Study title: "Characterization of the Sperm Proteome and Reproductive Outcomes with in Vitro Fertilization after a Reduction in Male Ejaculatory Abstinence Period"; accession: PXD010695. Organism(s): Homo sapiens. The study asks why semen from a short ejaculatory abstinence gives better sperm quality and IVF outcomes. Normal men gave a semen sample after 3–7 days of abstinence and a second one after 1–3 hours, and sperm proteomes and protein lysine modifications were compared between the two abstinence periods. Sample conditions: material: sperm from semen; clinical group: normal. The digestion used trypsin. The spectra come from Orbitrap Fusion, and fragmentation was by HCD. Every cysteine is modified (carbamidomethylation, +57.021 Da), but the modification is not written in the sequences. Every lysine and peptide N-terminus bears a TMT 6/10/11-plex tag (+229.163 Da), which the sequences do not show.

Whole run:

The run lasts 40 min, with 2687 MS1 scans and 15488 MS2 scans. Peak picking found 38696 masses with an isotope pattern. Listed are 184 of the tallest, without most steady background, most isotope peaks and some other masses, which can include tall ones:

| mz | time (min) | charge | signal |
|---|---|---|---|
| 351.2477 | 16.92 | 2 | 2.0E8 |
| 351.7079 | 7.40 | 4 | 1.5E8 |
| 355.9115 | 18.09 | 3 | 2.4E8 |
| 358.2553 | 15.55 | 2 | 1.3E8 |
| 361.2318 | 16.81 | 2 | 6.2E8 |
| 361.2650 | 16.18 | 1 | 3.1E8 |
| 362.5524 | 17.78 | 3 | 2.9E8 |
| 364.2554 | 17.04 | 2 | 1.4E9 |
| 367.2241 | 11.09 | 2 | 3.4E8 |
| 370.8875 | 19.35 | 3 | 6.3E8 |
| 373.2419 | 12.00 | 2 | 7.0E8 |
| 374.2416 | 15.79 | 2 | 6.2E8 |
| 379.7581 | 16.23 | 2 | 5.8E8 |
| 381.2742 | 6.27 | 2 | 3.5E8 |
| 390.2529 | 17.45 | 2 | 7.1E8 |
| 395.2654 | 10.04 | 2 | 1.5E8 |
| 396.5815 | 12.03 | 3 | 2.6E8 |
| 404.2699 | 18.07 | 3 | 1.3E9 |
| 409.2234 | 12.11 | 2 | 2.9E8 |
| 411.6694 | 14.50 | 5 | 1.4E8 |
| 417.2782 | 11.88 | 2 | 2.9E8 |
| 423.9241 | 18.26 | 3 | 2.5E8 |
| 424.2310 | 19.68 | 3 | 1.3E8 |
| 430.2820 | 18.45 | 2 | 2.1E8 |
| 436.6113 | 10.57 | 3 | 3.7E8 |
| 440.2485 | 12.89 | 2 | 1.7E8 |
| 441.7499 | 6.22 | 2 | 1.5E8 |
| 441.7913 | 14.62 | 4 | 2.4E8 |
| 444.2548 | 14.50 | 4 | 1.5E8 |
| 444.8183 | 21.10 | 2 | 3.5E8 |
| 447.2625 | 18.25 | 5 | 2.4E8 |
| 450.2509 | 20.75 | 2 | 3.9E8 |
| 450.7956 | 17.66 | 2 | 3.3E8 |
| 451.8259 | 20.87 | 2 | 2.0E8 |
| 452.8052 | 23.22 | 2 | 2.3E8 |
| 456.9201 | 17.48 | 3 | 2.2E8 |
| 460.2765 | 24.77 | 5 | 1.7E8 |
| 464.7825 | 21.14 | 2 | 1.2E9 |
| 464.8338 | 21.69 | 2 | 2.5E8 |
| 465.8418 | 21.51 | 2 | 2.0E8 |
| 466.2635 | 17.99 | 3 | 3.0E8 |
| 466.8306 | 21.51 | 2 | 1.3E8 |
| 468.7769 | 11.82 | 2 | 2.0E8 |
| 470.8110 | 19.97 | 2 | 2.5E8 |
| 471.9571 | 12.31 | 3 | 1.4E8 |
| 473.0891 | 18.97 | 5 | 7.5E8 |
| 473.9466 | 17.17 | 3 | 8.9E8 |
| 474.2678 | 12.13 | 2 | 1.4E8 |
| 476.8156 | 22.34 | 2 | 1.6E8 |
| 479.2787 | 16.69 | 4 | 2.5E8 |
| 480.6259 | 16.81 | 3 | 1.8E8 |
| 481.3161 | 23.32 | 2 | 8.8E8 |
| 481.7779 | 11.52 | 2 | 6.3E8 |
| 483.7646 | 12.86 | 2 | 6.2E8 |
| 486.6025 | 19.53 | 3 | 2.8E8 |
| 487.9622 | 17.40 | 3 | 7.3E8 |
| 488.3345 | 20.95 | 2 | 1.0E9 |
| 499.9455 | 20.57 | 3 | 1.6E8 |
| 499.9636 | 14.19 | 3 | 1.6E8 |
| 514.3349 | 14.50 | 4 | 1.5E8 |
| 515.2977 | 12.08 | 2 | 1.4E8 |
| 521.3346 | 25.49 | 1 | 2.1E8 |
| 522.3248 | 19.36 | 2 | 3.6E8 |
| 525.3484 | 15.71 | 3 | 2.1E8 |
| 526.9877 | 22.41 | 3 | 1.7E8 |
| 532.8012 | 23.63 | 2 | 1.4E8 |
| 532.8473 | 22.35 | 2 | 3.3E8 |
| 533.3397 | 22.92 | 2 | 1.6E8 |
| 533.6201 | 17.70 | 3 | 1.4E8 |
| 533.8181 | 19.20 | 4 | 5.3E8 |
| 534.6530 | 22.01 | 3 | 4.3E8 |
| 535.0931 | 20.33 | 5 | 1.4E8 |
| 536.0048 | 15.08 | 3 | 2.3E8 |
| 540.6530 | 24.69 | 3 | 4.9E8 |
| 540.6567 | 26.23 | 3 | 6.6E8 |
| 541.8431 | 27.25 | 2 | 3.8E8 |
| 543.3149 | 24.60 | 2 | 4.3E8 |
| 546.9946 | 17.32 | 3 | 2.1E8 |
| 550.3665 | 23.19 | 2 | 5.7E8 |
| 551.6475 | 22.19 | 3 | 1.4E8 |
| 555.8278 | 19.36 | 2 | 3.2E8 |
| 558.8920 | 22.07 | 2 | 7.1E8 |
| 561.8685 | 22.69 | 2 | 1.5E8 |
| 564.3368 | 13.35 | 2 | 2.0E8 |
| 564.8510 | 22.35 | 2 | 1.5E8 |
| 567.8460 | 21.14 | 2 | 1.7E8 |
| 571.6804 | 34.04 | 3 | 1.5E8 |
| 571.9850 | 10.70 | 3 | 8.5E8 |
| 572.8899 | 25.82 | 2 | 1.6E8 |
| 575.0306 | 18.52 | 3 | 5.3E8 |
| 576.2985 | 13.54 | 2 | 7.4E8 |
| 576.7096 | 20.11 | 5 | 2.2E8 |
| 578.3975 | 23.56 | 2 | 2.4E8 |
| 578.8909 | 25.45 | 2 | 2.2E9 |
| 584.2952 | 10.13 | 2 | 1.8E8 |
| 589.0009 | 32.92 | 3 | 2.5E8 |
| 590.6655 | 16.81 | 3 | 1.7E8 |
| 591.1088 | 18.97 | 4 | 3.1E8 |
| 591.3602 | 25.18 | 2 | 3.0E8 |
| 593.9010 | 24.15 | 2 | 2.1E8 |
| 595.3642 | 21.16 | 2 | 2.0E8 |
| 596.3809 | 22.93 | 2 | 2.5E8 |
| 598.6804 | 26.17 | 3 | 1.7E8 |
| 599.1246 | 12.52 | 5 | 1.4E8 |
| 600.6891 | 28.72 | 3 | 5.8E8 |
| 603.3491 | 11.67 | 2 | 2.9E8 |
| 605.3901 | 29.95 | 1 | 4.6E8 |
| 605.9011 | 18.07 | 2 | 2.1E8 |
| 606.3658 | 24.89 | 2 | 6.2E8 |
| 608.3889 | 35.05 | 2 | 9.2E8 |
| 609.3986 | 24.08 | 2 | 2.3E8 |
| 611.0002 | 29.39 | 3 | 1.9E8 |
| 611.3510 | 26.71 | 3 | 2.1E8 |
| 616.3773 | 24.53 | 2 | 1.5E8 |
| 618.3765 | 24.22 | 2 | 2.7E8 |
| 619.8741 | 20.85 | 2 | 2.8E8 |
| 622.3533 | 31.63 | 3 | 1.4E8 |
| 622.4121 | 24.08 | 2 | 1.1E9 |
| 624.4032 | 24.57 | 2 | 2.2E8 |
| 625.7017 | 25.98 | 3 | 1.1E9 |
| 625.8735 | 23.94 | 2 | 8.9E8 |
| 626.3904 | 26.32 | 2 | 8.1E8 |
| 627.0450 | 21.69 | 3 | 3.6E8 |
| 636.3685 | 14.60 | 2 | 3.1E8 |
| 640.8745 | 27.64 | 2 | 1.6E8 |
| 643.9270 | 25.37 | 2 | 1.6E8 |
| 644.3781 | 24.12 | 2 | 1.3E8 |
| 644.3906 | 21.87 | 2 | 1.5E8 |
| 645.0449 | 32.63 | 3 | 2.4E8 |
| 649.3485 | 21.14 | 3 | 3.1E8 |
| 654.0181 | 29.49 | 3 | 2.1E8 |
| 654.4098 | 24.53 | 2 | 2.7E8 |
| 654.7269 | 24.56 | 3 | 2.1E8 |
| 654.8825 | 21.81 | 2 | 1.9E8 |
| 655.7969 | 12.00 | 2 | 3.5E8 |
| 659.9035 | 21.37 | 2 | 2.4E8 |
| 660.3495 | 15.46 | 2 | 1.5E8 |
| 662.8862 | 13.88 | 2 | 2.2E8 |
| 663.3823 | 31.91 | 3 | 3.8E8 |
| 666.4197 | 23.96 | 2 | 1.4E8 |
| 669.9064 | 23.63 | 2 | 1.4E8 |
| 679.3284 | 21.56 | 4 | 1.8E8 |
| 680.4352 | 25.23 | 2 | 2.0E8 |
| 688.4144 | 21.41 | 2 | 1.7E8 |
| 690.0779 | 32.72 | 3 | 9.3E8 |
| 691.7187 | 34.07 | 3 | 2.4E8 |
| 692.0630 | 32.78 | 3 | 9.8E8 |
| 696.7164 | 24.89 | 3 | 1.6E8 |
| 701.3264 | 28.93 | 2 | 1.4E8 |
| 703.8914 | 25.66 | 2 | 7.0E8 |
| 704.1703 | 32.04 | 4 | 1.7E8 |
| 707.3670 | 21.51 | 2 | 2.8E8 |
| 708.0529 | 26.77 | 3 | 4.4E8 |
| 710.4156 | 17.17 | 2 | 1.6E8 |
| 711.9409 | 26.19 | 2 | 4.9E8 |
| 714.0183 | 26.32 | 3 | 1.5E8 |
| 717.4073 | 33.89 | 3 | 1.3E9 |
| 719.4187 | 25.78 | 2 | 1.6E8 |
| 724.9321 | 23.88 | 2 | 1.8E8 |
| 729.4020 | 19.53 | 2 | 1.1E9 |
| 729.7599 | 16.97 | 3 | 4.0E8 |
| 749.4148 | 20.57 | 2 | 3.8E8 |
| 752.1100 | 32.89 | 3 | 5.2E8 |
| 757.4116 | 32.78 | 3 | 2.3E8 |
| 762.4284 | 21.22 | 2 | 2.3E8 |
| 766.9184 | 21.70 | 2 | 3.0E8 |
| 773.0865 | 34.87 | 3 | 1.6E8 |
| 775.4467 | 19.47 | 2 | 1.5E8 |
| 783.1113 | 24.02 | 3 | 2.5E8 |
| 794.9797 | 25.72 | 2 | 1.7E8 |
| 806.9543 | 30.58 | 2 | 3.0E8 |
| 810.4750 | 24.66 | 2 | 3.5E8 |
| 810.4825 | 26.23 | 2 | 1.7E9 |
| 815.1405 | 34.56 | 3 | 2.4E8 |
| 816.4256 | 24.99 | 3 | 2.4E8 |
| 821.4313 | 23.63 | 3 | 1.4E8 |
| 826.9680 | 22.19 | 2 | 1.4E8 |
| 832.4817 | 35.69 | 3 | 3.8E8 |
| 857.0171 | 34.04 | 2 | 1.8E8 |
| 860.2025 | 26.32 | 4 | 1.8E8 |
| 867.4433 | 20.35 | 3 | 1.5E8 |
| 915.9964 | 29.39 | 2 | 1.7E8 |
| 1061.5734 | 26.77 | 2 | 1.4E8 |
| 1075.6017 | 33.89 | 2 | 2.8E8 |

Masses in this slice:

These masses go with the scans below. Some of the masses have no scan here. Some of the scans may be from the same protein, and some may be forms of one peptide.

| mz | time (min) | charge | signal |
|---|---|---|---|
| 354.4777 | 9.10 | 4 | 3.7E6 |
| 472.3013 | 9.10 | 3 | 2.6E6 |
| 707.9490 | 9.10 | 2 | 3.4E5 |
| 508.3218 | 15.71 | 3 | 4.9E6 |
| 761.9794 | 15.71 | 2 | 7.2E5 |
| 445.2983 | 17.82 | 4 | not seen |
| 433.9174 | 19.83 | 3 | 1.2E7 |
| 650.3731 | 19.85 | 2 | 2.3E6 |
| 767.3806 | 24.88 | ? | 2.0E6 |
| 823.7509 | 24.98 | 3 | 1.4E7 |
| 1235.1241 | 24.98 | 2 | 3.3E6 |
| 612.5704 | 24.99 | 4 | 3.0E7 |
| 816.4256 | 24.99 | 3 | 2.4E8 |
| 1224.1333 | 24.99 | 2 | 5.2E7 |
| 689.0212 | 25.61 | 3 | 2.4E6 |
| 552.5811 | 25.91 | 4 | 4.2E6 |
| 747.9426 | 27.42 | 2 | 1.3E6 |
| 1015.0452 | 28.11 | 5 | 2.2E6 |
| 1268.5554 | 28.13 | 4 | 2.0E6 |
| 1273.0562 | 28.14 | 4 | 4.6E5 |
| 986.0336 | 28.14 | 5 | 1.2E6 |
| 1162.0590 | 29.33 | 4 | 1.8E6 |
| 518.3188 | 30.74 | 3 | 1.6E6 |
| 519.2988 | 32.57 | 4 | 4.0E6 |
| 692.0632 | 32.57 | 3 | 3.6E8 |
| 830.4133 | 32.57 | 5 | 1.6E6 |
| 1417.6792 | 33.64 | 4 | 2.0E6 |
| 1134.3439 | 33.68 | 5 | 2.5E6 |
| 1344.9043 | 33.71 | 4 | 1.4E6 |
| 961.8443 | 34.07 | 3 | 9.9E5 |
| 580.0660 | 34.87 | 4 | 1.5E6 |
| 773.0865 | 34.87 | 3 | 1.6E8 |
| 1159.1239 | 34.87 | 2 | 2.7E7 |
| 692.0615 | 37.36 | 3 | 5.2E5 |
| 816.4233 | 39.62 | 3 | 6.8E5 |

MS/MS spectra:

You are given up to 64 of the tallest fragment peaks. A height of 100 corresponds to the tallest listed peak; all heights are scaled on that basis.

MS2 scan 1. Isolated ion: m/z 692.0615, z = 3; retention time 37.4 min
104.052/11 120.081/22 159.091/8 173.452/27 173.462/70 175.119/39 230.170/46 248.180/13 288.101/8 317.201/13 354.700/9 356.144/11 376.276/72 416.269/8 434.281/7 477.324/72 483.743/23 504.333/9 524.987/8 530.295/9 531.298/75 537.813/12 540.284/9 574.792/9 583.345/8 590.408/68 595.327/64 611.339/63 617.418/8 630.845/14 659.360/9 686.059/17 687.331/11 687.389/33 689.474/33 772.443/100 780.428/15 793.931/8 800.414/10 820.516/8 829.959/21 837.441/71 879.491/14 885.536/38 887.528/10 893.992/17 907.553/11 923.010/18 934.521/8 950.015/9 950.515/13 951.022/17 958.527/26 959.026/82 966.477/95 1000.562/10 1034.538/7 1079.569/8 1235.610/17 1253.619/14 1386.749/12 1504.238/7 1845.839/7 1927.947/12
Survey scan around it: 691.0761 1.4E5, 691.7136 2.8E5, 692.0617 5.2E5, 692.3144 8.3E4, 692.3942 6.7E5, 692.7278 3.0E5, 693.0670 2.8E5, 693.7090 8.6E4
Fragment matches: 175.119 y1 | 885.536 y7 | 1000.562 y8 | 772.443 y11++ | 829.959 y12++ | 879.491 y13++ | 317.201 b1 | 416.269 b2 | 531.298 b3 | 537.813 b6++ | 595.327 b7++ | 630.845 b8++ | 687.389 b9++ | 780.428 b10++ | 837.441 b11++ | 893.992 b12++ | 686.059 precursor-H2O+++ | 659.360 internal N[+0.9840]GKE | 159.091 immonium W | 230.170 intact tag
Peptide: SVN[+0.9840]GKEDAIWNLLR 99%
Protein: Lactotransferrin (LTF, P02788)

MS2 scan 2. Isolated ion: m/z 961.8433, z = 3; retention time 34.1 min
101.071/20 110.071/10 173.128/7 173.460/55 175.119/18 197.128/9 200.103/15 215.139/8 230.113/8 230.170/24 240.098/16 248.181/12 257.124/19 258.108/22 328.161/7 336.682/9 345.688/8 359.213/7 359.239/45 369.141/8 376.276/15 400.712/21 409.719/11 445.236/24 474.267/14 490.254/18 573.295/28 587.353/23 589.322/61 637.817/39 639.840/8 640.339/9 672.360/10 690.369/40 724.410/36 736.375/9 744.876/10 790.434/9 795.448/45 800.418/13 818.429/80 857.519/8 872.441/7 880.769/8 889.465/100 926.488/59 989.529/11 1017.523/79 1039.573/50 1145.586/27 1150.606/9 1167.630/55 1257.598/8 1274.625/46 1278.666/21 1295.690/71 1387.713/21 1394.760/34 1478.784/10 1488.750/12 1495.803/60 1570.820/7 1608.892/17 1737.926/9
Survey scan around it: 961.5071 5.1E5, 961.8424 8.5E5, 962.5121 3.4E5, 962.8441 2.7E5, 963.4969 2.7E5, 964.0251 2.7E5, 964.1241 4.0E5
Fragment matches: 175.119 y1 | 359.239 y3 | 474.267 y4 | 587.353 y5 | 724.410 y6 | 795.448 y7 | 926.488 y8 | 1039.573 y9 | 1167.630 y10 | 1295.690 y11 | 1394.760 y12 | 1495.803 y13 | 1608.892 y14 | 1737.926 y15 | 359.213 b1 | 490.254 b2 | 589.322 b3 | 690.369 b4 | 818.429 b5 | 889.465 b6 | 1017.523 b7 | 1145.586 b8 | 1274.625 b9 | 1387.713 b10 | 1488.750 b11 | 1150.606 y10-NH3 | 1278.666 y11-NH3 | 639.840 y11-NH3++ | 1478.784 y13-NH3 | 672.360 b4-H2O | 800.418 b5-H2O | 872.441 b6-NH3 | 1257.598 b9-NH3 | 790.434 a5 | 989.529 a7 | 197.128 internal IT-H2O | 200.103 internal QA | 215.139 internal IT | 230.113 internal TQ | 240.098 internal QE-H2O | 257.124 internal QQ | 258.108 internal QE | 328.161 internal QAQ | 101.071 immonium Q | 110.071 immonium H | 230.170 intact tag | 640.339 y11-NH3++ iso1
Peptide: EMVTQAQQEITVQQLMAHLDAIR at M+1 99%
Protein: Coiled-coil domain-containing protein 90B, mitochondrial (CCDC90B, Q9GZT6)

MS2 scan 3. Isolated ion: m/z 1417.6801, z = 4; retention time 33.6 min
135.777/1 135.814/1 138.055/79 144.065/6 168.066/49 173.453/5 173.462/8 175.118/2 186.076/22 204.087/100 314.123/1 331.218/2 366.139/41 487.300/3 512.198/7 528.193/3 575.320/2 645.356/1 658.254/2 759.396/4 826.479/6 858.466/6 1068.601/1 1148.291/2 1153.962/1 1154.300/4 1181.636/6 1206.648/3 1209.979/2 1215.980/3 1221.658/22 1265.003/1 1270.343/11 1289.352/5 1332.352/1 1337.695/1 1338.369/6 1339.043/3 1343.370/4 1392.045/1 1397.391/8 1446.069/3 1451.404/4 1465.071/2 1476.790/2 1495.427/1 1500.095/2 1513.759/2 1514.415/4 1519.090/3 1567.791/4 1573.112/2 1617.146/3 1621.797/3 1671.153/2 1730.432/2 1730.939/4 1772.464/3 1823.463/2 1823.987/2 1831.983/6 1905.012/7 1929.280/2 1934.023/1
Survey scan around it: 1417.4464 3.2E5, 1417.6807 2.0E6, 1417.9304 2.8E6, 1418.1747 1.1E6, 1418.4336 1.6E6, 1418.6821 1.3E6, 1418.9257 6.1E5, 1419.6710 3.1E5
Fragment matches: 175.118 y1 | 487.300 y5 | 826.479 y8 | 575.320 y11++ | 1206.648 y12 | 331.218 b1 | 645.356 b4 | 759.396 b5 | 858.466 b6 | 1068.601 b8 | 138.055 HexNAc fragment | 144.065 HexNAc fragment | 168.066 HexNAc-2H2O | 186.076 HexNAc-H2O | 204.087 HexNAc | 366.139 HexHexNAc | 512.198 HexHexNAcFuc | 528.193 Hex2HexNAc | 1153.962 Y0+++ | 1221.658 Y1+++ | 1270.343 Y1+Fuc+++ | 1289.352 Y2+++ | 1343.370 Y3+++ | 1397.391 Y4+++ | 1451.404 Y5+++ | 1730.432 Y0++ | 1831.983 Y1++ | 1905.012 Y1+Fuc++ | 1154.300 Y0+++ iso1 | 1730.939 Y0++ iso1
Peptide: TAGWNVPIGTLRPFLNWTGPPEPIEAAVAR carrying about 2206 Da of N-glycan of unsettled composition, taking the precursor as the M+2 isotope peak 90%
Protein: Lactotransferrin (LTF, P02788)

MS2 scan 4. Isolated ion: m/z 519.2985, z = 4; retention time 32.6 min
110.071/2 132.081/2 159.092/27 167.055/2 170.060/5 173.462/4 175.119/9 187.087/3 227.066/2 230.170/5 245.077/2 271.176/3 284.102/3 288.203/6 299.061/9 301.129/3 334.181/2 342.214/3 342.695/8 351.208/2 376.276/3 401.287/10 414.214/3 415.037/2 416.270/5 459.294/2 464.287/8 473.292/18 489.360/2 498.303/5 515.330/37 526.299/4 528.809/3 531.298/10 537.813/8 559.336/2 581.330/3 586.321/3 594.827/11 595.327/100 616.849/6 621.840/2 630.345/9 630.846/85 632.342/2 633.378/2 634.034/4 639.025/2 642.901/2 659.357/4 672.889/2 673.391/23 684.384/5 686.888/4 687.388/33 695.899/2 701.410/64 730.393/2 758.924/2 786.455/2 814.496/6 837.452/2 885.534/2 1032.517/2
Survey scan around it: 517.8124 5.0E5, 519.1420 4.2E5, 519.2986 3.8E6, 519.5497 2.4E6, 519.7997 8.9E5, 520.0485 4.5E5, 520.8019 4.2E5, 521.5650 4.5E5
Same neutral mass as scan 1, at another charge, but 5 min earlier. Shared peaks include that scan's b3, b6++, b7++, b8++, b9++, b11++, y1 and y7.
Fragment matches: 175.119 y1 | 288.203 y2 | 401.287 y3 | 515.330 y4 | 701.410 y5 | 351.208 y5++ | 814.496 y6 | 885.534 y7 | 416.270 b2 | 531.298 b3 | 473.292 b5++ | 537.813 b6++ | 595.327 b7++ | 630.846 b8++ | 687.388 b9++ | 837.452 b11++ | 271.176 y2-NH3 | 498.303 y4-NH3 | 684.384 y5-NH3 | 342.695 y5-NH3++ | 464.287 b5-H2O++ | 528.809 b6-H2O++ | 586.321 b7-H2O++ | 621.840 b8-H2O++ | 227.066 internal ED-H2O | 245.077 internal ED | 301.129 internal WN | 414.214 internal IWN | 659.357 internal N[+0.9840]GKE | 159.092 immonium W | 230.170 intact tag
Peptide: SVN[+0.9840]GKEDAIWNLLR 99%
Protein: Lactotransferrin (LTF, P02788)

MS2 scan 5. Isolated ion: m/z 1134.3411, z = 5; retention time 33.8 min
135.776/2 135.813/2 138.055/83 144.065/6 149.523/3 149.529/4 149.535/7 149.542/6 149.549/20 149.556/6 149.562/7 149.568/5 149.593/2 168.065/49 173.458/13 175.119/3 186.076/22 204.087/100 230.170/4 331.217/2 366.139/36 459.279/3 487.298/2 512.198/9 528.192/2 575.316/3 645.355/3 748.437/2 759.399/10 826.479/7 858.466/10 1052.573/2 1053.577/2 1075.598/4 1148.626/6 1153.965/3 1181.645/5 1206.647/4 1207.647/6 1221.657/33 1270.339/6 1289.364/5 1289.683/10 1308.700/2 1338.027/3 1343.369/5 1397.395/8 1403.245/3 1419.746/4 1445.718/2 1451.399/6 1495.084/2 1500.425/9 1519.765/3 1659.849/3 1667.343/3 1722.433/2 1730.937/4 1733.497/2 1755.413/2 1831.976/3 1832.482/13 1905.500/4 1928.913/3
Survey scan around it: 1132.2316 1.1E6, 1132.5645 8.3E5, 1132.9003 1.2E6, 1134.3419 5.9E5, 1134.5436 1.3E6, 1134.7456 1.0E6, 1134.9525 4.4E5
Fragment matches: 175.119 y1 | 487.298 y5 | 826.479 y8 | 1052.573 y10 | 575.316 y11++ | 1206.647 y12 | 331.217 b1 | 459.279 b3 | 645.355 b4 | 759.399 b5 | 858.466 b6 | 748.437 b12++ | 1289.683 y13-H2O | 1308.700 b22-H2O++ | 138.055 HexNAc fragment | 144.065 HexNAc fragment | 168.065 HexNAc-2H2O | 186.076 HexNAc-H2O | 204.087 HexNAc | 366.139 HexHexNAc | 512.198 HexHexNAcFuc | 528.192 Hex2HexNAc | 1153.965 Y0+++ | 1221.657 Y1+++ | 1270.339 Y1+Fuc+++ | 1338.027 Y2+Fuc+++ | 1343.369 Y3+++ | 1397.395 Y4+++ | 1451.399 Y5+++ | 1831.976 Y1++ | 230.170 intact tag | 1053.577 y10 iso1 | 1207.647 y12 iso1
Peptide: TAGWNVPIGTLRPFLNWTGPPEPIEAAVAR, glycosylated (about 2206 Da of glycan, composition uncertain), taking the precursor as the M+2 isotope peak 90%
Protein: Lactotransferrin (LTF, P02788)

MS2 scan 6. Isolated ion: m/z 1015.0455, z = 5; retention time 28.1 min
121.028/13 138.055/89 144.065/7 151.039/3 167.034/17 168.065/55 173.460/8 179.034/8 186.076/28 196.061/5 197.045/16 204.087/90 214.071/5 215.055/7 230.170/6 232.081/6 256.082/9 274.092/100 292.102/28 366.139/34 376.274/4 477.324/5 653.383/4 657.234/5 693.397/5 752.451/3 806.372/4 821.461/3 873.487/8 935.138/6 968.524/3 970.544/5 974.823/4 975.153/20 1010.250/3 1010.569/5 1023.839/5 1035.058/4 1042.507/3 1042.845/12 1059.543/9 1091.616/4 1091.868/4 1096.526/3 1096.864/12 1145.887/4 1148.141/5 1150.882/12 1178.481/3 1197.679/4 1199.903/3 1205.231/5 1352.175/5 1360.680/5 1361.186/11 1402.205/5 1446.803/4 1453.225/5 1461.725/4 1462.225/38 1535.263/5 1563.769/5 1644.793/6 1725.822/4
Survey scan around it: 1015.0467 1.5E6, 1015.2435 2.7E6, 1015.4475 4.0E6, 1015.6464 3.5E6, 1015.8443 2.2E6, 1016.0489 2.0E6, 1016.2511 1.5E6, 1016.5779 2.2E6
Fragment matches: 376.274 y1 | 477.324 y2 | 693.397 y4 | 821.461 y5 | 968.524 y6 | 873.487 y10++ | 1059.543 y13++ | 1461.725 b9-H2O | 138.055 HexNAc fragment | 144.065 HexNAc fragment | 168.065 HexNAc-2H2O | 186.076 HexNAc-H2O | 204.087 HexNAc | 274.092 NeuAc-H2O | 292.102 NeuAc | 366.139 HexHexNAc | 657.234 HexHexNAcNeuAc | 975.153 Y1+++ | 1023.839 Y1+Fuc+++ | 1042.845 Y2+++ | 1096.864 Y3+++ | 1150.882 Y4+++ | 1360.680 Y0++ | 1462.225 Y1++ | 1535.263 Y1+Fuc++ | 1563.769 Y2++ | 1644.793 Y3++ | 1725.822 Y4++ | 230.170 intact tag | 1361.186 Y0++ iso1
Peptide: N[+2350.8304]GSDCPDKFCLFQSETK 90%
Protein: Lactotransferrin (LTF, P02788)

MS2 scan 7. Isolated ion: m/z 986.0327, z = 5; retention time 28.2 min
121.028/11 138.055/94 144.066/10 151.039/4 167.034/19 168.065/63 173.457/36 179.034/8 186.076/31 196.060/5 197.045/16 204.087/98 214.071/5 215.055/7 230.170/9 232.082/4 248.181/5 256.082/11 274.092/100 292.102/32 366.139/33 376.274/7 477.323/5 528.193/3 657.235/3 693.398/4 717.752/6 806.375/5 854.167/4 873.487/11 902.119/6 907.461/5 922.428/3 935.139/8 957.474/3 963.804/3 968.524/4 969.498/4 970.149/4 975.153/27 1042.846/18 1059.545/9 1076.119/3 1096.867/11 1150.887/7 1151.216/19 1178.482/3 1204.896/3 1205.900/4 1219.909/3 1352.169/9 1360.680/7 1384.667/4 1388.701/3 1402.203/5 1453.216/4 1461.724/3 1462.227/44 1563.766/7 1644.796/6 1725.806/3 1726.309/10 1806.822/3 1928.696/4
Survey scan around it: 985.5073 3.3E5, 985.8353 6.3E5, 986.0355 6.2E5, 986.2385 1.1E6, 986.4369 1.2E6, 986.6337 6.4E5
Fragment matches: 376.274 y1 | 477.323 y2 | 693.398 y4 | 968.524 y6 | 1388.701 y9 | 873.487 y10++ | 1059.545 y13++ | 1461.724 b9-H2O | 138.055 HexNAc fragment | 144.066 HexNAc fragment | 168.065 HexNAc-2H2O | 186.076 HexNAc-H2O | 204.087 HexNAc | 274.092 NeuAc-H2O | 292.102 NeuAc | 366.139 HexHexNAc | 528.193 Hex2HexNAc | 657.235 HexHexNAcNeuAc | 907.461 Y0+++ | 975.153 Y1+++ | 1042.846 Y2+++ | 1096.867 Y3+++ | 1150.887 Y4+++ | 1204.896 Y5+++ | 1360.680 Y0++ | 1462.227 Y1++ | 1563.766 Y2++ | 1644.796 Y3++ | 1725.806 Y4++ | 230.170 intact tag | 1151.216 Y4+++ iso1 | 1726.309 Y4++ iso1
Peptide: N[+2204.7724]GSDCPDKFCLFQSETK at M+1 90%
Protein: Lactotransferrin (LTF, P02788)

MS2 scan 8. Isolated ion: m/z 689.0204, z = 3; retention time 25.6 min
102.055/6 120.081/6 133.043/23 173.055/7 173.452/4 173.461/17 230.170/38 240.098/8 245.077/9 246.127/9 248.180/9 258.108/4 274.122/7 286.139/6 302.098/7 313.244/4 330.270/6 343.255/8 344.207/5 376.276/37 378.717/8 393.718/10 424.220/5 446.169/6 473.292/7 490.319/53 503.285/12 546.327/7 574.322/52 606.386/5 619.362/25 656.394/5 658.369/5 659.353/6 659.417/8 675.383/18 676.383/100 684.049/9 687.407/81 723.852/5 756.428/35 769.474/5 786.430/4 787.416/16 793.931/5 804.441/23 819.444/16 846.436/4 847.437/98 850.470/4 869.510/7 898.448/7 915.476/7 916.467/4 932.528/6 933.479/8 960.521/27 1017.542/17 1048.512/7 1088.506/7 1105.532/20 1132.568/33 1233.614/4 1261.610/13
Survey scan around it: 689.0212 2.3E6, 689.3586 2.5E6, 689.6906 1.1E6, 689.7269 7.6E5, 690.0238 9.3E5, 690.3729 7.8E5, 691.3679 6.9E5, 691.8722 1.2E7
Fragment matches: 376.276 y1 | 490.319 y2 | 619.362 y3 | 676.383 y4 | 804.441 y5 | 933.479 y6 | 1048.512 y7 | 1105.532 y8 | 343.255 b1 | 503.285 b2 | 574.322 b3 | 687.407 b4 | 847.437 b5 | 960.521 b6 | 1017.542 b7 | 1132.568 b8 | 1261.610 b9 | 473.292 y2-NH3 | 658.369 y4-H2O | 659.353 y4-NH3 | 786.430 y5-H2O | 787.416 y5-NH3 | 393.718 y5-H2O++ | 915.476 y6-H2O | 1088.506 y8-NH3 | 546.327 a3 | 819.444 a5 | 932.528 a6 | 1233.614 a9 | 173.055 internal GD | 240.098 internal EQ-H2O | 245.077 internal DE | 246.127 internal LC-CO | 258.108 internal EQ | 274.122 internal LC | 286.139 internal IGD | 302.098 internal GDE | 446.169 internal CIGD | 102.055 immonium E | 133.043 immonium C(cam) | 230.170 intact tag
Peptide: LCALCIGDEQGENK 99%
Protein: Lactotransferrin (LTF, P02788)

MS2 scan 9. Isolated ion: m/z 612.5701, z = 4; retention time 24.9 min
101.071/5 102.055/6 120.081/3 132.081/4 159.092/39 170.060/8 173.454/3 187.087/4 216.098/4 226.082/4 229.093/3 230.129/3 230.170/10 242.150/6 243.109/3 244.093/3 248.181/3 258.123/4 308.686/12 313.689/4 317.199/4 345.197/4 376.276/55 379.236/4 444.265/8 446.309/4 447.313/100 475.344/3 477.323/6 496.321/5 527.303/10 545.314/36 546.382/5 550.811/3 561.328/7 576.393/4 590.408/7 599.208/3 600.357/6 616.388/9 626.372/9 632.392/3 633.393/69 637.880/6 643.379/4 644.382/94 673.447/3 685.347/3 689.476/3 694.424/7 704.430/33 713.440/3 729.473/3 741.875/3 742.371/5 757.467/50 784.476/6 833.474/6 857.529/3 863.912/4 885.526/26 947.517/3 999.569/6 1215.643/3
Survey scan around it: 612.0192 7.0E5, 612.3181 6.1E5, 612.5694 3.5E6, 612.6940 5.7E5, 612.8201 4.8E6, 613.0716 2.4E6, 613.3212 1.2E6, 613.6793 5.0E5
Fragment matches: 376.276 y1 | 447.313 y2 | 633.393 y3 | 317.199 y3++ | 704.430 y4 | 833.474 y5 | 947.517 y6 | 345.197 b1 | 444.265 b2 | 545.314 b3 | 644.382 b4 | 757.467 b5 | 885.526 b6 | 999.569 b7 | 1215.643 b9 | 308.686 y3-NH3++ | 527.303 b3-H2O | 626.372 b4-H2O | 616.388 a4 | 729.473 a5 | 857.529 a6 | 216.098 internal NT | 226.082 internal NE-H2O | 229.093 internal NN | 230.129 internal AW-CO | 242.150 internal LQ | 243.109 internal QN | 244.093 internal NE | 258.123 internal AW | 101.071 immonium Q | 102.055 immonium E | 159.092 immonium W | 230.170 intact tag
Peptide: DVTVLQNTDGNNNEAWAK 99%
Protein: Lactotransferrin (LTF, P02788)

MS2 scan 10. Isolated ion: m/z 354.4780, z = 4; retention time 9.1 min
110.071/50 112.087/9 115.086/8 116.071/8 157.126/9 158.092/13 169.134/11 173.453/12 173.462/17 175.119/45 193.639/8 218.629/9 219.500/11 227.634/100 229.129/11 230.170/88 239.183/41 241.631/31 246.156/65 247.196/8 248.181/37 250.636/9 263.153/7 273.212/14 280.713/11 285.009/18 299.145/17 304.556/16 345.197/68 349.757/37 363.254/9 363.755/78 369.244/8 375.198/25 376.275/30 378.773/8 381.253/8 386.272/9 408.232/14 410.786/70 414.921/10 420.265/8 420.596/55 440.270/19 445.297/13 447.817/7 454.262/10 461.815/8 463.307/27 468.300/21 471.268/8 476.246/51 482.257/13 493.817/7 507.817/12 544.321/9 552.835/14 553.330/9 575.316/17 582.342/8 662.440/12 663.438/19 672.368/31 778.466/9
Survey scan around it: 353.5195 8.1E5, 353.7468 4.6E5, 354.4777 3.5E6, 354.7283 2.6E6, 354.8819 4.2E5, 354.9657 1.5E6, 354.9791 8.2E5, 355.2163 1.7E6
Fragment matches: 175.119 y1 | 246.156 y2 | 375.198 y3 | 476.246 y4 | 575.316 y5 | 672.368 y6 | 386.272 b1 | 193.639 b1++ | 158.092 y1-NH3 | 229.129 y2-NH3 | 363.755 b2-NH3++ | 461.815 b4-NH3++ | 112.087 immonium R-NH3 | 230.170 intact tag
Peptide: RKPVTEAR 99%
Protein: Lactotransferrin (LTF, P02788)

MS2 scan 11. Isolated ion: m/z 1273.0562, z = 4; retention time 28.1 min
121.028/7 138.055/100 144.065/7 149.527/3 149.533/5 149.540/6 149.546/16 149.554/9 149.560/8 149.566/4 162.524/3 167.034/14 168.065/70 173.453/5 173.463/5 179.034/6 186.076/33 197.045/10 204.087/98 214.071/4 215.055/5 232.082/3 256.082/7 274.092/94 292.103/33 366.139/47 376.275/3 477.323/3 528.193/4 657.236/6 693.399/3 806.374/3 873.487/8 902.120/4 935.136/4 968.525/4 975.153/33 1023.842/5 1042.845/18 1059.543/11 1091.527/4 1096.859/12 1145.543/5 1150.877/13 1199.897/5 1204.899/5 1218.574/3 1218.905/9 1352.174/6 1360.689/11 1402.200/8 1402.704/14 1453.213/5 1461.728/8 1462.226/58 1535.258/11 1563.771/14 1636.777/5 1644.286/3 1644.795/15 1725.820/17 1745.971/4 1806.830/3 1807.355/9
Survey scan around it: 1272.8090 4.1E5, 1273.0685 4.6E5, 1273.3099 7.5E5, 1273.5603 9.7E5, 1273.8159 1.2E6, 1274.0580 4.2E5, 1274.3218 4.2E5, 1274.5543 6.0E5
Fragment matches: 376.275 y1 | 477.323 y2 | 693.399 y4 | 968.525 y6 | 1745.971 y10 | 873.487 y10++ | 1059.543 y13++ | 1461.728 b9-H2O | 138.055 HexNAc fragment | 144.065 HexNAc fragment | 168.065 HexNAc-2H2O | 186.076 HexNAc-H2O | 204.087 HexNAc | 274.092 NeuAc-H2O | 292.103 NeuAc | 366.139 HexHexNAc | 528.193 Hex2HexNAc | 657.236 HexHexNAcNeuAc | 975.153 Y1+++ | 1023.842 Y1+Fuc+++ | 1042.845 Y2+++ | 1091.527 Y2+Fuc+++ | 1096.859 Y3+++ | 1150.877 Y4+++ | 1204.899 Y5+++ | 1360.689 Y0++ | 1462.226 Y1++ | 1535.258 Y1+Fuc++ | 1563.771 Y2++ | 1644.795 Y3++ | 1725.820 Y4++ | 1806.830 Y5++
Peptide: NGSDCPDKFCLFQSETK plus an N-glycan near 2368 Da; its composition is open, taking the precursor as the M+1 isotope peak 90%
Protein: Lactotransferrin (LTF, P02788)

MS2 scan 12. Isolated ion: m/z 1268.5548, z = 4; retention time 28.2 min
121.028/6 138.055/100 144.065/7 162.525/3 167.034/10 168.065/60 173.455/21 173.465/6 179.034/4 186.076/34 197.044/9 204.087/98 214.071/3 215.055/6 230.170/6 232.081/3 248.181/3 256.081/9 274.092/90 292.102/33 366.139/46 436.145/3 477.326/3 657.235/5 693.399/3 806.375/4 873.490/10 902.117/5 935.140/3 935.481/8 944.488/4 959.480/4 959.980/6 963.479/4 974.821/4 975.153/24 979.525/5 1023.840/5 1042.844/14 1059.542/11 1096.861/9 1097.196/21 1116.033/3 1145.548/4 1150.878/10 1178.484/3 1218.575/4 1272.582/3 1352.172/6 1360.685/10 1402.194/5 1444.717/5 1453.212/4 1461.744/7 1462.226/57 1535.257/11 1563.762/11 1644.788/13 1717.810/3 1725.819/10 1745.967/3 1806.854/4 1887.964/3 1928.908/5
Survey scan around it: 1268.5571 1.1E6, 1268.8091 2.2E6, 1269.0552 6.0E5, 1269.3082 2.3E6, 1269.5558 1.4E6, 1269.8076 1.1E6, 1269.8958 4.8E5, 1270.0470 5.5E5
Fragment matches: 477.326 y2 | 693.399 y4 | 1745.967 y10 | 873.490 y10++ | 979.525 y12++ | 1059.542 y13++ | 138.055 HexNAc fragment | 144.065 HexNAc fragment | 168.065 HexNAc-2H2O | 186.076 HexNAc-H2O | 204.087 HexNAc | 274.092 NeuAc-H2O | 292.102 NeuAc | 366.139 HexHexNAc | 657.235 HexHexNAcNeuAc | 975.153 Y1+++ | 1023.840 Y1+Fuc+++ | 1042.844 Y2+++ | 1096.861 Y3+++ | 1150.878 Y4+++ | 1360.685 Y0++ | 1462.226 Y1++ | 1535.257 Y1+Fuc++ | 1563.762 Y2++ | 1644.788 Y3++ | 1725.819 Y4++ | 1806.854 Y5++ | 230.170 intact tag | 1097.196 Y3+++ iso1
Peptide: N[+2350.8304]GSDCPDKFCLFQSETK 90%
Protein: Lactotransferrin (LTF, P02788)

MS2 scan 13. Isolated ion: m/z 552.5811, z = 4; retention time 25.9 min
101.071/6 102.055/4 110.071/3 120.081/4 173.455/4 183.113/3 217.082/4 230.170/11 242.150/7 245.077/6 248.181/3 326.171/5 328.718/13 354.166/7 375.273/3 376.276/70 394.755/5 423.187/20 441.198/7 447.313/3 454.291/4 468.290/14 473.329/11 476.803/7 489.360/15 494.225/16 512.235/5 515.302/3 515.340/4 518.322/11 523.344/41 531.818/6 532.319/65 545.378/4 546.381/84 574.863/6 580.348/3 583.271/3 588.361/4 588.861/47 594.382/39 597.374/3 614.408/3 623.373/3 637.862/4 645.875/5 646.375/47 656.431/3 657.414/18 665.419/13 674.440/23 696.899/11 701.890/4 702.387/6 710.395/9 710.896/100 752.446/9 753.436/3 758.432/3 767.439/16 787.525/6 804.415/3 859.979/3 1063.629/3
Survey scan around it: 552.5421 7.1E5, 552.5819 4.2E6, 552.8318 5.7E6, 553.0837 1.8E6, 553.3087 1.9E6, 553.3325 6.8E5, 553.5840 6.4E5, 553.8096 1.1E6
Fragment matches: 376.276 y1 | 489.360 y2 | 546.381 y3 | 674.440 y4 | 787.525 y5 | 394.755 b4++ | 468.290 b5++ | 1063.629 b6 | 532.319 b6++ | 588.861 b7++ | 646.375 b8++ | 710.896 b9++ | 767.439 b10++ | 859.979 b12++ | 656.431 y4-H2O | 657.414 y4-NH3 | 580.348 b7-NH3++ | 637.862 b8-NH3++ | 701.890 b9-H2O++ | 702.387 b9-NH3++ | 758.432 b10-H2O++ | 217.082 internal N[+0.9840]E-CO | 242.150 internal QL | 245.077 internal N[+0.9840]E | 101.071 immonium Q | 102.055 immonium E | 120.081 immonium F | 230.170 intact tag
Peptide: KGGSFQLN[+0.9840]ELQGLK 98%
Protein: Lactotransferrin (LTF, P02788)

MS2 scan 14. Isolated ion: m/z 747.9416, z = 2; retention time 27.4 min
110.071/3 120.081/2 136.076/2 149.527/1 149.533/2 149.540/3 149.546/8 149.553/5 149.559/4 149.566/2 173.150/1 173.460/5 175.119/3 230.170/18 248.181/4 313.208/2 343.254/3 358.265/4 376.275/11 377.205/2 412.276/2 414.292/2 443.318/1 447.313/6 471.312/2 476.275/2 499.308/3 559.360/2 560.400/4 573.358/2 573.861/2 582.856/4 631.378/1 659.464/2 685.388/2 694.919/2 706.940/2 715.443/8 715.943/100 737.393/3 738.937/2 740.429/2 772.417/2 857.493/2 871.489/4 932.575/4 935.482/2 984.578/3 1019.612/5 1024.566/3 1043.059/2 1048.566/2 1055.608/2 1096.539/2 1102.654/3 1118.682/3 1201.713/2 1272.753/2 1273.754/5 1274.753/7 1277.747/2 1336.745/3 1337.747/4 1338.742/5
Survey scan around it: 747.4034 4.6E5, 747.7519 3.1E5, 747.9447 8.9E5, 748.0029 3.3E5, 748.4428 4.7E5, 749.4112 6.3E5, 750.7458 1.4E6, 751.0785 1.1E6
Fragment matches: 376.275 y1 | 447.313 y2 | 560.400 y3 | 659.464 y4 | 932.575 y6 | 1019.612 y7 | 1118.682 y8 | 377.205 b1 | 476.275 b2 | 935.482 b6 | 1048.566 b7 | 358.265 y1-H2O | 412.276 b2-CH4SO | 499.308 b3-CH4SO | 685.388 b4-CH4SO | 772.417 b5-CH4SO | 871.489 b6-CH4SO | 984.578 b7-CH4SO | 1055.608 b8-CH4SO | 715.943 precursor-CH4SO++ | 738.937 precursor-H2O++ | 230.170 intact tag
Peptide: M[+15.9949]VSWSVIAK 90%
Protein: Aquaporin-7 (AQP7, O14520) (or a close relative)

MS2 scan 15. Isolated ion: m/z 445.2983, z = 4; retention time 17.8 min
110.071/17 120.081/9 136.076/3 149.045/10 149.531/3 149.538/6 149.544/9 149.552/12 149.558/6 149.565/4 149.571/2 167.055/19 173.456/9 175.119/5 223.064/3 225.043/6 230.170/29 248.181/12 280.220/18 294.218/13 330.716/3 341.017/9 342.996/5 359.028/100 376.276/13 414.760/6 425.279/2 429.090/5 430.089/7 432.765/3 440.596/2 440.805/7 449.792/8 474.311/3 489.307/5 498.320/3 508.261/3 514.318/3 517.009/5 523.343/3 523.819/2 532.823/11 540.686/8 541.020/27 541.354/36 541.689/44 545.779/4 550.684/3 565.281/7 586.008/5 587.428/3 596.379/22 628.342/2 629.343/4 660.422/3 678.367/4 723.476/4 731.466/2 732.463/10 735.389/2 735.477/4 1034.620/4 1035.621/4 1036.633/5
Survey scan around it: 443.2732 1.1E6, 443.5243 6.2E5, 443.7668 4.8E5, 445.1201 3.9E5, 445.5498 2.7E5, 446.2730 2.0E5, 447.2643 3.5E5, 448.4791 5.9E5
Fragment matches: 376.276 y1 | 523.343 y2 | 440.805 y3++ | 498.320 y4++ | 596.379 y6++ | 587.428 b1 | 294.218 b1++ | 449.792 b4++ | 120.081 immonium F | 230.170 intact tag
Peptide: KPVDKFK 90%
Protein: Lactotransferrin (LTF, P02788)

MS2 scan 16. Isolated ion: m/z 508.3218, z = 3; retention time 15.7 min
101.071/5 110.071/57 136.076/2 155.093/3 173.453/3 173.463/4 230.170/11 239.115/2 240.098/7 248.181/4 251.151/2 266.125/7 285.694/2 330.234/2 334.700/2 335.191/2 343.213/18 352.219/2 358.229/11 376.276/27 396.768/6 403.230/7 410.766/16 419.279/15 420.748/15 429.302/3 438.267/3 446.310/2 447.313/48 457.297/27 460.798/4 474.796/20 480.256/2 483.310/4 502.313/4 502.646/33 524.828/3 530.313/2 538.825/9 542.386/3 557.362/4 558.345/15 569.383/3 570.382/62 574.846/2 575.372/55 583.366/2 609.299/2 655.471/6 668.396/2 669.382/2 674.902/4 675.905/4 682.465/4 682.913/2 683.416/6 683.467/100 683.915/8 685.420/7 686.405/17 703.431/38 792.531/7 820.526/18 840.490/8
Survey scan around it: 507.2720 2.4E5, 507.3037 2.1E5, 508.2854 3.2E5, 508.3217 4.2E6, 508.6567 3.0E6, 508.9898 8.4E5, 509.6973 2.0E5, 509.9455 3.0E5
Fragment matches: 376.276 y1 | 447.313 y2 | 575.372 y3 | 703.431 y4 | 352.219 y4++ | 840.490 y5 | 420.748 y5++ | 583.366 y8++ | 358.229 b1 | 457.297 b2 | 570.382 b3 | 683.467 b4 | 820.526 b5 | 410.766 b5++ | 474.796 b6++ | 538.825 b7++ | 557.362 y3-H2O | 558.345 y3-NH3 | 685.420 y4-H2O | 686.405 y4-NH3 | 530.313 b7-NH3++ | 330.234 a1 | 429.302 a2 | 542.386 a3 | 655.471 a4 | 792.531 a5 | 502.313 precursor-H2O+++ | 502.646 precursor-NH3+++ | 251.151 internal LH | 266.125 internal HQ | 101.071 immonium Q | 110.071 immonium H | 230.170 intact tag
Peptide: QVLLHQQAK 99%
Protein: Lactotransferrin (LTF, P02788)

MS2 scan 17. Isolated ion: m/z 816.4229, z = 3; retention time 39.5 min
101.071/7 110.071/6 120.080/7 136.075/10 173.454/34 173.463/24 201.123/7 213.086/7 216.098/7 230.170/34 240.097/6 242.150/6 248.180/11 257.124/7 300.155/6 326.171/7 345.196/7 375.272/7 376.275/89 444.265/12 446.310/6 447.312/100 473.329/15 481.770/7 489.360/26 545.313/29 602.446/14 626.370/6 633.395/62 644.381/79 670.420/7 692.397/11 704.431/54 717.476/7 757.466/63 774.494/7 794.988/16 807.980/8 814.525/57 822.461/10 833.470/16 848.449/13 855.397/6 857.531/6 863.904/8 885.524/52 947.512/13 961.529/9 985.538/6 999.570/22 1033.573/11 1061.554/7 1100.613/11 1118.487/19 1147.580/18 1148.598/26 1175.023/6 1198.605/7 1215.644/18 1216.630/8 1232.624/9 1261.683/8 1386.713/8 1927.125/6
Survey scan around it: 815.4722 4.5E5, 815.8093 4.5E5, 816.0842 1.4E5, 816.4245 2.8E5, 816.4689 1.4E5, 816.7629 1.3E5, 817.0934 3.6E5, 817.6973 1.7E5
The same neutral mass as scan 9, in a different charge state, but 15 min later. The peaks in common include scan 9's b7, b9, y1, y2, y3, y4, y5 and y6.
Fragment matches: 376.275 y1 | 447.312 y2 | 633.395 y3 | 704.431 y4 | 833.470 y5 | 947.512 y6 | 1061.554 y7 | 1232.624 y9 | 345.196 b1 | 444.265 b2 | 545.313 b3 | 644.381 b4 | 757.466 b5 | 885.524 b6 | 999.570 b7 | 1100.613 b8 | 1215.644 b9 | 1386.713 b11 | 626.370 b4-H2O | 1198.605 b9-NH3 | 857.531 a6 | 201.123 internal VT | 216.098 internal NT | 242.150 internal LQ | 101.071 immonium Q | 230.170 intact tag
Peptide: DVTVLQNTDGNNNEAWAK 99%
Protein: Lactotransferrin (LTF, P02788)
Apparently also in the isolation window: QFQSQLADLQQLPDILK/3 at m/z 815.14, with 489.360 y2 | 602.446 y3 | 814.525 y5 | 848.449 b5 | 961.529 b6

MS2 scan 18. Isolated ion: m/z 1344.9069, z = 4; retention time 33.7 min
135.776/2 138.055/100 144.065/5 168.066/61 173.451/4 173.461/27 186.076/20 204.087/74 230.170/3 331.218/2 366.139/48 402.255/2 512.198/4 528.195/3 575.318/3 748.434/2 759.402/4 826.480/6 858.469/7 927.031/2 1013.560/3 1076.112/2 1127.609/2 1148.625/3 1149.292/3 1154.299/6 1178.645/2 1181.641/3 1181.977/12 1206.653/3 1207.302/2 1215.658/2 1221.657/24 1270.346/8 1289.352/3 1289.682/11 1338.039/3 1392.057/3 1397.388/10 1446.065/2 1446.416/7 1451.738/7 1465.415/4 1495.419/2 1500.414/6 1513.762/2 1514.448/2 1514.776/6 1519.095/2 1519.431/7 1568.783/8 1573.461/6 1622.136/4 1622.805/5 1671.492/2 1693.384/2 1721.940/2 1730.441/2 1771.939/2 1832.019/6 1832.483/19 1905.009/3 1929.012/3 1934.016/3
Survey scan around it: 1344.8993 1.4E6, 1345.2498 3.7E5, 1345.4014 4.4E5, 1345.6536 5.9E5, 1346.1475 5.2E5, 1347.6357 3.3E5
Fragment matches: 826.480 y8 | 575.318 y11++ | 1206.653 y12 | 331.218 b1 | 402.255 b2 | 759.402 b5 | 858.469 b6 | 748.434 b12++ | 927.031 b15++ | 1289.682 y13-H2O | 138.055 HexNAc fragment | 144.065 HexNAc fragment | 168.066 HexNAc-2H2O | 186.076 HexNAc-H2O | 204.087 HexNAc | 366.139 HexHexNAc | 512.198 HexHexNAcFuc | 528.195 Hex2HexNAc | 1221.657 Y1+++ | 1270.346 Y1+Fuc+++ | 1289.352 Y2+++ | 1338.039 Y2+Fuc+++ | 1397.388 Y4+++ | 1730.441 Y0++ | 1905.009 Y1+Fuc++ | 230.170 intact tag
Peptide: TAGWNVPIGTLRPFLNWTGPPEPIEAAVAR plus an N-glycan near 1915 Da; its composition is open, taking the precursor as the M+2 isotope peak 90%
Protein: Lactotransferrin (LTF, P02788)

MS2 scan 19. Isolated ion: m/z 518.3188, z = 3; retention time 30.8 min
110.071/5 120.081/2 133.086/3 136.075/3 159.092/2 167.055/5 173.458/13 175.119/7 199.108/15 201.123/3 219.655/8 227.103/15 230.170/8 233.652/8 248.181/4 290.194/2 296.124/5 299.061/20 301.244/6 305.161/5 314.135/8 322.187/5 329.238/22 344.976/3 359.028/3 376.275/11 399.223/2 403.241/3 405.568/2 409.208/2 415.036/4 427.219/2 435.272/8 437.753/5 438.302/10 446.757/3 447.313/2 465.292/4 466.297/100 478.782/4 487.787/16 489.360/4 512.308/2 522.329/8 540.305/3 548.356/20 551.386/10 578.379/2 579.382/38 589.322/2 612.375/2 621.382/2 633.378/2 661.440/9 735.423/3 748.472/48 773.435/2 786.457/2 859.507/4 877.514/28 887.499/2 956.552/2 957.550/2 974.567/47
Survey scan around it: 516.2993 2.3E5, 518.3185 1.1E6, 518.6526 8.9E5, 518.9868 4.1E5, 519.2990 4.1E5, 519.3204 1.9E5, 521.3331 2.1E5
Fragment matches: 175.119 y1 | 322.187 y2 | 435.272 y3 | 548.356 y4 | 661.440 y5 | 748.472 y6 | 877.514 y7 | 974.567 y8 | 487.787 y8++ | 329.238 b1 | 466.297 b2 | 233.652 b2++ | 579.382 b3 | 290.194 b3++ | 403.241 b5++ | 446.757 b6++ | 305.161 y2-NH3 | 859.507 y7-H2O | 956.552 y8-H2O | 478.782 y8-H2O++ | 437.753 b6-H2O++ | 301.244 a1 | 438.302 a2 | 551.386 a3 | 199.108 internal PE-CO | 201.123 internal SI | 227.103 internal PE | 296.124 internal PES-H2O | 314.135 internal PES | 427.219 internal IPES | 540.305 internal PESIL | 110.071 immonium H | 120.081 immonium F | 230.170 intact tag | 957.550 y8-H2O iso1
Peptide: VHIPESILIFR 99%
Protein: Exopolyphosphatase PRUNE1 (PRUNE1, Q86TP1)

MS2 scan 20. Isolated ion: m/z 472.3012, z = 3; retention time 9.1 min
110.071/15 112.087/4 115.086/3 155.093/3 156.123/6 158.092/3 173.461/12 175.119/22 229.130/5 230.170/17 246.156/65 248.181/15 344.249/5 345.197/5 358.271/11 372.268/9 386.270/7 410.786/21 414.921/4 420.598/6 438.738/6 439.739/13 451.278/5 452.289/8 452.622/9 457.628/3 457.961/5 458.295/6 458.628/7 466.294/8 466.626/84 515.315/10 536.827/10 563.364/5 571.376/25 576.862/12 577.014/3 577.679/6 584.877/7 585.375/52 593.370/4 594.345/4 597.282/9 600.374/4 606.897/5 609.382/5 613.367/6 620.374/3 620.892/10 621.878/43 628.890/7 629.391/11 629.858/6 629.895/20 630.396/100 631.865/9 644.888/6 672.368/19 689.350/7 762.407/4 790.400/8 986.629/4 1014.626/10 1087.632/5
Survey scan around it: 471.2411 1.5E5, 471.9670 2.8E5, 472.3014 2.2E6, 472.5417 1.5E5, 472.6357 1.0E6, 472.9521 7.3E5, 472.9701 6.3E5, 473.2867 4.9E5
The same neutral mass as scan 10, in a different charge state and at about the same time. The peaks in common include scan 10's b1, y1, y2 and y6.
Fragment matches: 175.119 y1 | 246.156 y2 | 672.368 y6 | 515.315 y7++ | 386.270 b1 | 372.268 b2++ | 585.375 b6++ | 620.892 b7++ | 158.092 y1-NH3 | 229.130 y2-NH3 | 576.862 b6-NH3++ | 466.294 precursor-H2O+++ | 466.626 precursor-NH3+++ | 112.087 immonium R-NH3 | 230.170 intact tag
Peptide: RKPVTEAR 90%
Protein: Lactotransferrin (LTF, P02788)

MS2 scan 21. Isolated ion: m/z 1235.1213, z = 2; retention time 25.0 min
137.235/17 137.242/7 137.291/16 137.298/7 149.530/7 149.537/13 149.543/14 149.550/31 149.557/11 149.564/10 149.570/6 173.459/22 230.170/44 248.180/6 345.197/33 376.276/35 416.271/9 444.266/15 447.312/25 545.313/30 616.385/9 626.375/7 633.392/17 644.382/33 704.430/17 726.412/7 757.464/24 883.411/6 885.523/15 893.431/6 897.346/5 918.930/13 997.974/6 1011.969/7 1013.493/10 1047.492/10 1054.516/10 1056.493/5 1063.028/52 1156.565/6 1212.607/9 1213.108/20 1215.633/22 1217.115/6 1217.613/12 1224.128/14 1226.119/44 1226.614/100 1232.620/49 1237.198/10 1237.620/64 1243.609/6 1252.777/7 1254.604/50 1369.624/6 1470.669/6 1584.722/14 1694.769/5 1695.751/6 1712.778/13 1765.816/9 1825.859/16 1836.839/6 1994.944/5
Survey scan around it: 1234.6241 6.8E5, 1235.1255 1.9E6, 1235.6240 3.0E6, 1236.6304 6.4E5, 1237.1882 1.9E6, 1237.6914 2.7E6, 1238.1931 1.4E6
Relative to scan 9, the neutral mass is about 21.98 Da heavier. Recurring here: scan 9's b3, b4, b5, b6, y1, y2, y3 and y4. Shifted by that mass: that scan's b9 to 1237.620.
Fragment matches: 376.276 y1 | 447.312 y2 | 633.392 y3 | 704.430 y4 | 1232.620 y9 | 1369.624 y10 | 1470.669 y11 | 1584.722 y12 | 1712.778 y13 | 1825.859 y14 | 1013.493 y16++ | 1063.028 y17++ | 345.197 b1 | 444.266 b2 | 545.313 b3 | 644.382 b4 | 757.464 b5 | 885.523 b6 | 1237.620 b9 | 1765.816 b14 | 1836.839 b15 | 1694.769 y13-H2O | 1695.751 y13-NH3 | 1054.516 y17-NH3++ | 626.375 b4-H2O | 416.271 a2 | 616.385 a4 | 1226.119 precursor-H2O++ | 1226.614 precursor-NH3++ | 230.170 intact tag
Peptide: DVTVLQNTDGNNNEAWAK and a sodium ion in place of a proton (+21.982 Da), position not fixed by the fragments 90%
Protein: Lactotransferrin (LTF, P02788)

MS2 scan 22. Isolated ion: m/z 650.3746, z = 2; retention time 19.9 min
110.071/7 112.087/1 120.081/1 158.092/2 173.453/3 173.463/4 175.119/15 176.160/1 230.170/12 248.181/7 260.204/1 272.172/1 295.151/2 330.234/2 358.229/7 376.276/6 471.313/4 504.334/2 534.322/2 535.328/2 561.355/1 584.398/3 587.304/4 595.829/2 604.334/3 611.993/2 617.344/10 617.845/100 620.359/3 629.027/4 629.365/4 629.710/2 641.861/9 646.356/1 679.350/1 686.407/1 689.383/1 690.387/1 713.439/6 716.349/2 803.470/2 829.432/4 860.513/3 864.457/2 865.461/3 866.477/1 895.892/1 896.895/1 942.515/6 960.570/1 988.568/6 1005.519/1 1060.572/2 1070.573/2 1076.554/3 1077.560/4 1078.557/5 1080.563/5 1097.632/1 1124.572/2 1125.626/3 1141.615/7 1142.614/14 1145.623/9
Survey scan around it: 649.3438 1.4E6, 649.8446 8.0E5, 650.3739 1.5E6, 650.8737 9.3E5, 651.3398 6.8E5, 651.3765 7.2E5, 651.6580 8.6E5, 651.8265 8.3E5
Fragment matches: 175.119 y1 | 587.304 y4 | 716.349 y5 | 829.432 y6 | 942.515 y7 | 358.229 b1 | 471.313 b2 | 584.398 b3 | 713.439 b4 | 860.513 b5 | 988.568 b6 | 1125.626 b7 | 158.092 y1-NH3 | 295.151 y2-NH3 | 330.234 a1 | 960.570 a6 | 1097.632 a7 | 641.861 precursor-NH3++ | 110.071 immonium H | 112.087 immonium R-NH3 | 120.081 immonium F | 230.170 intact tag
Peptide: QLIEFQHR 99%
Protein: Protein Hook homolog 1 (HOOK1, Q9UJC3)

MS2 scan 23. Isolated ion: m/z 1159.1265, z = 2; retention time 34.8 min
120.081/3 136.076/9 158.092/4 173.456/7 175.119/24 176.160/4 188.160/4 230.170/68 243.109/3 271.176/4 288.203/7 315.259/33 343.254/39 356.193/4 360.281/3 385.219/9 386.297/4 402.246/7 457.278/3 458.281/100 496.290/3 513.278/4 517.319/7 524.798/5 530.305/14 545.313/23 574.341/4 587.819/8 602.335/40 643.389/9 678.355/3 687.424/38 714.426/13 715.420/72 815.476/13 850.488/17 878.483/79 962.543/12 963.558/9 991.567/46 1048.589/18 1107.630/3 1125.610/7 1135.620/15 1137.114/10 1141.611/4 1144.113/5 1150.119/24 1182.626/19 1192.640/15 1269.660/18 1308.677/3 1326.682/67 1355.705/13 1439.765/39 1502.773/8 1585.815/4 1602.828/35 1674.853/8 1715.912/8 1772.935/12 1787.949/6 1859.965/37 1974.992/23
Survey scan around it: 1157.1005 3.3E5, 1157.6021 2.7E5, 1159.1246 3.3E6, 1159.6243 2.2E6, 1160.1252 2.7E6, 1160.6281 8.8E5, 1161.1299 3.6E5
Fragment matches: 175.119 y1 | 288.203 y2 | 402.246 y3 | 530.305 y4 | 643.389 y5 | 714.426 y6 | 815.476 y7 | 962.543 y8 | 1125.610 y9 | 1182.626 y10 | 1269.660 y11 | 1326.682 y12 | 1439.765 y13 | 1602.828 y14 | 1715.912 y15 | 1772.935 y16 | 1859.965 y17 | 1974.992 y18 | 343.254 b1 | 458.281 b2 | 545.313 b3 | 602.335 b4 | 715.420 b5 | 878.483 b6 | 991.567 b7 | 1048.589 b8 | 1135.620 b9 | 1192.640 b10 | 1355.705 b11 | 1502.773 b12 | 1674.853 b14 | 1787.949 b15 | 158.092 y1-NH3 | 271.176 y2-NH3 | 385.219 y3-NH3 | 513.278 y4-NH3 | 1308.677 y12-H2O | 1585.815 b13-H2O | 315.259 a1 | 517.319 a3 | 574.341 a4 | 687.424 a5 | 850.488 a6 | 1107.630 a9 | 1150.119 precursor-H2O++ | 243.109 internal QN | 356.193 internal IQN | 120.081 immonium F | 136.076 immonium Y | 230.170 intact tag
Peptide: IDSGLYLGSGYFTAIQNLR 99%
Protein: Lactotransferrin (LTF, P02788)

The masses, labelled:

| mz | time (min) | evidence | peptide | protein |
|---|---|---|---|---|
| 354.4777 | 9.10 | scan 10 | RKPVTEAR | LTF |
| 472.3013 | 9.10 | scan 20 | RKPVTEAR | LTF |
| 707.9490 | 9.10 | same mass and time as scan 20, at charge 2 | RKPVTEAR | LTF |
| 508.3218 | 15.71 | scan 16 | QVLLHQQAK | LTF |
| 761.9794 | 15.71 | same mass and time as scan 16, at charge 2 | QVLLHQQAK | LTF |
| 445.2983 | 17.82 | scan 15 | KPVDKFK | LTF |
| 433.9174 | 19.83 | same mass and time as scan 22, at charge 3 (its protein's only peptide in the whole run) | QLIEFQHR | HOOK1 (rests on one peptide) |
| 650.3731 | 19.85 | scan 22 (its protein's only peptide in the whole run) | QLIEFQHR | HOOK1 (rests on one peptide) |
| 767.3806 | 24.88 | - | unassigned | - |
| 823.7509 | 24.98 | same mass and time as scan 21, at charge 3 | DVTVLQNTDGNNNEAWAK with a sodium ion in place of a proton (+21.982 Da) (unlocalised) | LTF |
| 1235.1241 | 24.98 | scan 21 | DVTVLQNTDGNNNEAWAK with a sodium ion in place of a proton (+21.982 Da) (unlocalised) | LTF |
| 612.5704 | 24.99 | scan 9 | DVTVLQNTDGNNNEAWAK | LTF |
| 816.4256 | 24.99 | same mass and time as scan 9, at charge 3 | DVTVLQNTDGNNNEAWAK | LTF |
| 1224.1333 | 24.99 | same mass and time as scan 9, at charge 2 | DVTVLQNTDGNNNEAWAK | LTF |
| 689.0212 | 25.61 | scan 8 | LCALCIGDEQGENK | LTF |
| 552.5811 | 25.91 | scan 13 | KGGSFQLN[+0.9840]ELQGLK | LTF |
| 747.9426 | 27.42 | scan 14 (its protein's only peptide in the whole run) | M[+15.9949]VSWSVIAK | AQP7 (or a close relative) (rests on one peptide) |
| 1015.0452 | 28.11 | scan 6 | N[+2350.8304]GSDCPDKFCLFQSETK | LTF |
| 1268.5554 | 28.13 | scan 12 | N[+2350.8304]GSDCPDKFCLFQSETK | LTF |
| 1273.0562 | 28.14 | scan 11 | NGSDCPDKFCLFQSETK, glycosylated (about 2368 Da of glycan, composition uncertain), taking the precursor as the M+1 isotope peak | LTF |
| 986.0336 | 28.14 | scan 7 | N[+2204.7724]GSDCPDKFCLFQSETK at M+1 | LTF |
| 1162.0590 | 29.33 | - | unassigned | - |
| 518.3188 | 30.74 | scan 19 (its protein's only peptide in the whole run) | VHIPESILIFR | PRUNE1 (rests on one peptide) |
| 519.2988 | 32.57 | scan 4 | SVN[+0.9840]GKEDAIWNLLR | LTF |
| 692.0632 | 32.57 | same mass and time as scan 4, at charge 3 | SVN[+0.9840]GKEDAIWNLLR | LTF |
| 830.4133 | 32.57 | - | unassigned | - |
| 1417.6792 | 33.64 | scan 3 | TAGWNVPIGTLRPFLNWTGPPEPIEAAVAR carrying about 2206 Da of N-glycan of unsettled composition, taking the precursor as the M+2 isotope peak | LTF |
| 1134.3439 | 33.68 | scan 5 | TAGWNVPIGTLRPFLNWTGPPEPIEAAVAR carrying about 2206 Da of N-glycan of unsettled composition, taking the precursor as the M+2 isotope peak | LTF |
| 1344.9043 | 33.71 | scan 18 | TAGWNVPIGTLRPFLNWTGPPEPIEAAVAR with an N-glycan of about 1915 Da, composition not settled, taking the precursor as the M+2 isotope peak | LTF |
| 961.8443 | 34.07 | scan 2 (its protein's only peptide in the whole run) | EMVTQAQQEITVQQLMAHLDAIR at M+1 | CCDC90B (rests on one peptide) |
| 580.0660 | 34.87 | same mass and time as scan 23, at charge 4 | IDSGLYLGSGYFTAIQNLR | LTF |
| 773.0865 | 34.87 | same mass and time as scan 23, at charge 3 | IDSGLYLGSGYFTAIQNLR | LTF |
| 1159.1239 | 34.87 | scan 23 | IDSGLYLGSGYFTAIQNLR | LTF |
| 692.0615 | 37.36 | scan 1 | SVN[+0.9840]GKEDAIWNLLR | LTF |
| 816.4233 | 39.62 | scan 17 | DVTVLQNTDGNNNEAWAK | LTF |

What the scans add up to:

- Scans 1, 3, 4, 5, 6, 7, 8, 9, 10, 11, 12, 13, 15, 16, 17, 18, 20, 21 and 23: 10 peptides of Lactotransferrin (LTF, P02788). These scans cover residues 119-132, 141-170, 256-262, 278-291, 333-351, 522-535, 566-583, 599-606, 630-638 and 642-658 of its 710 residues.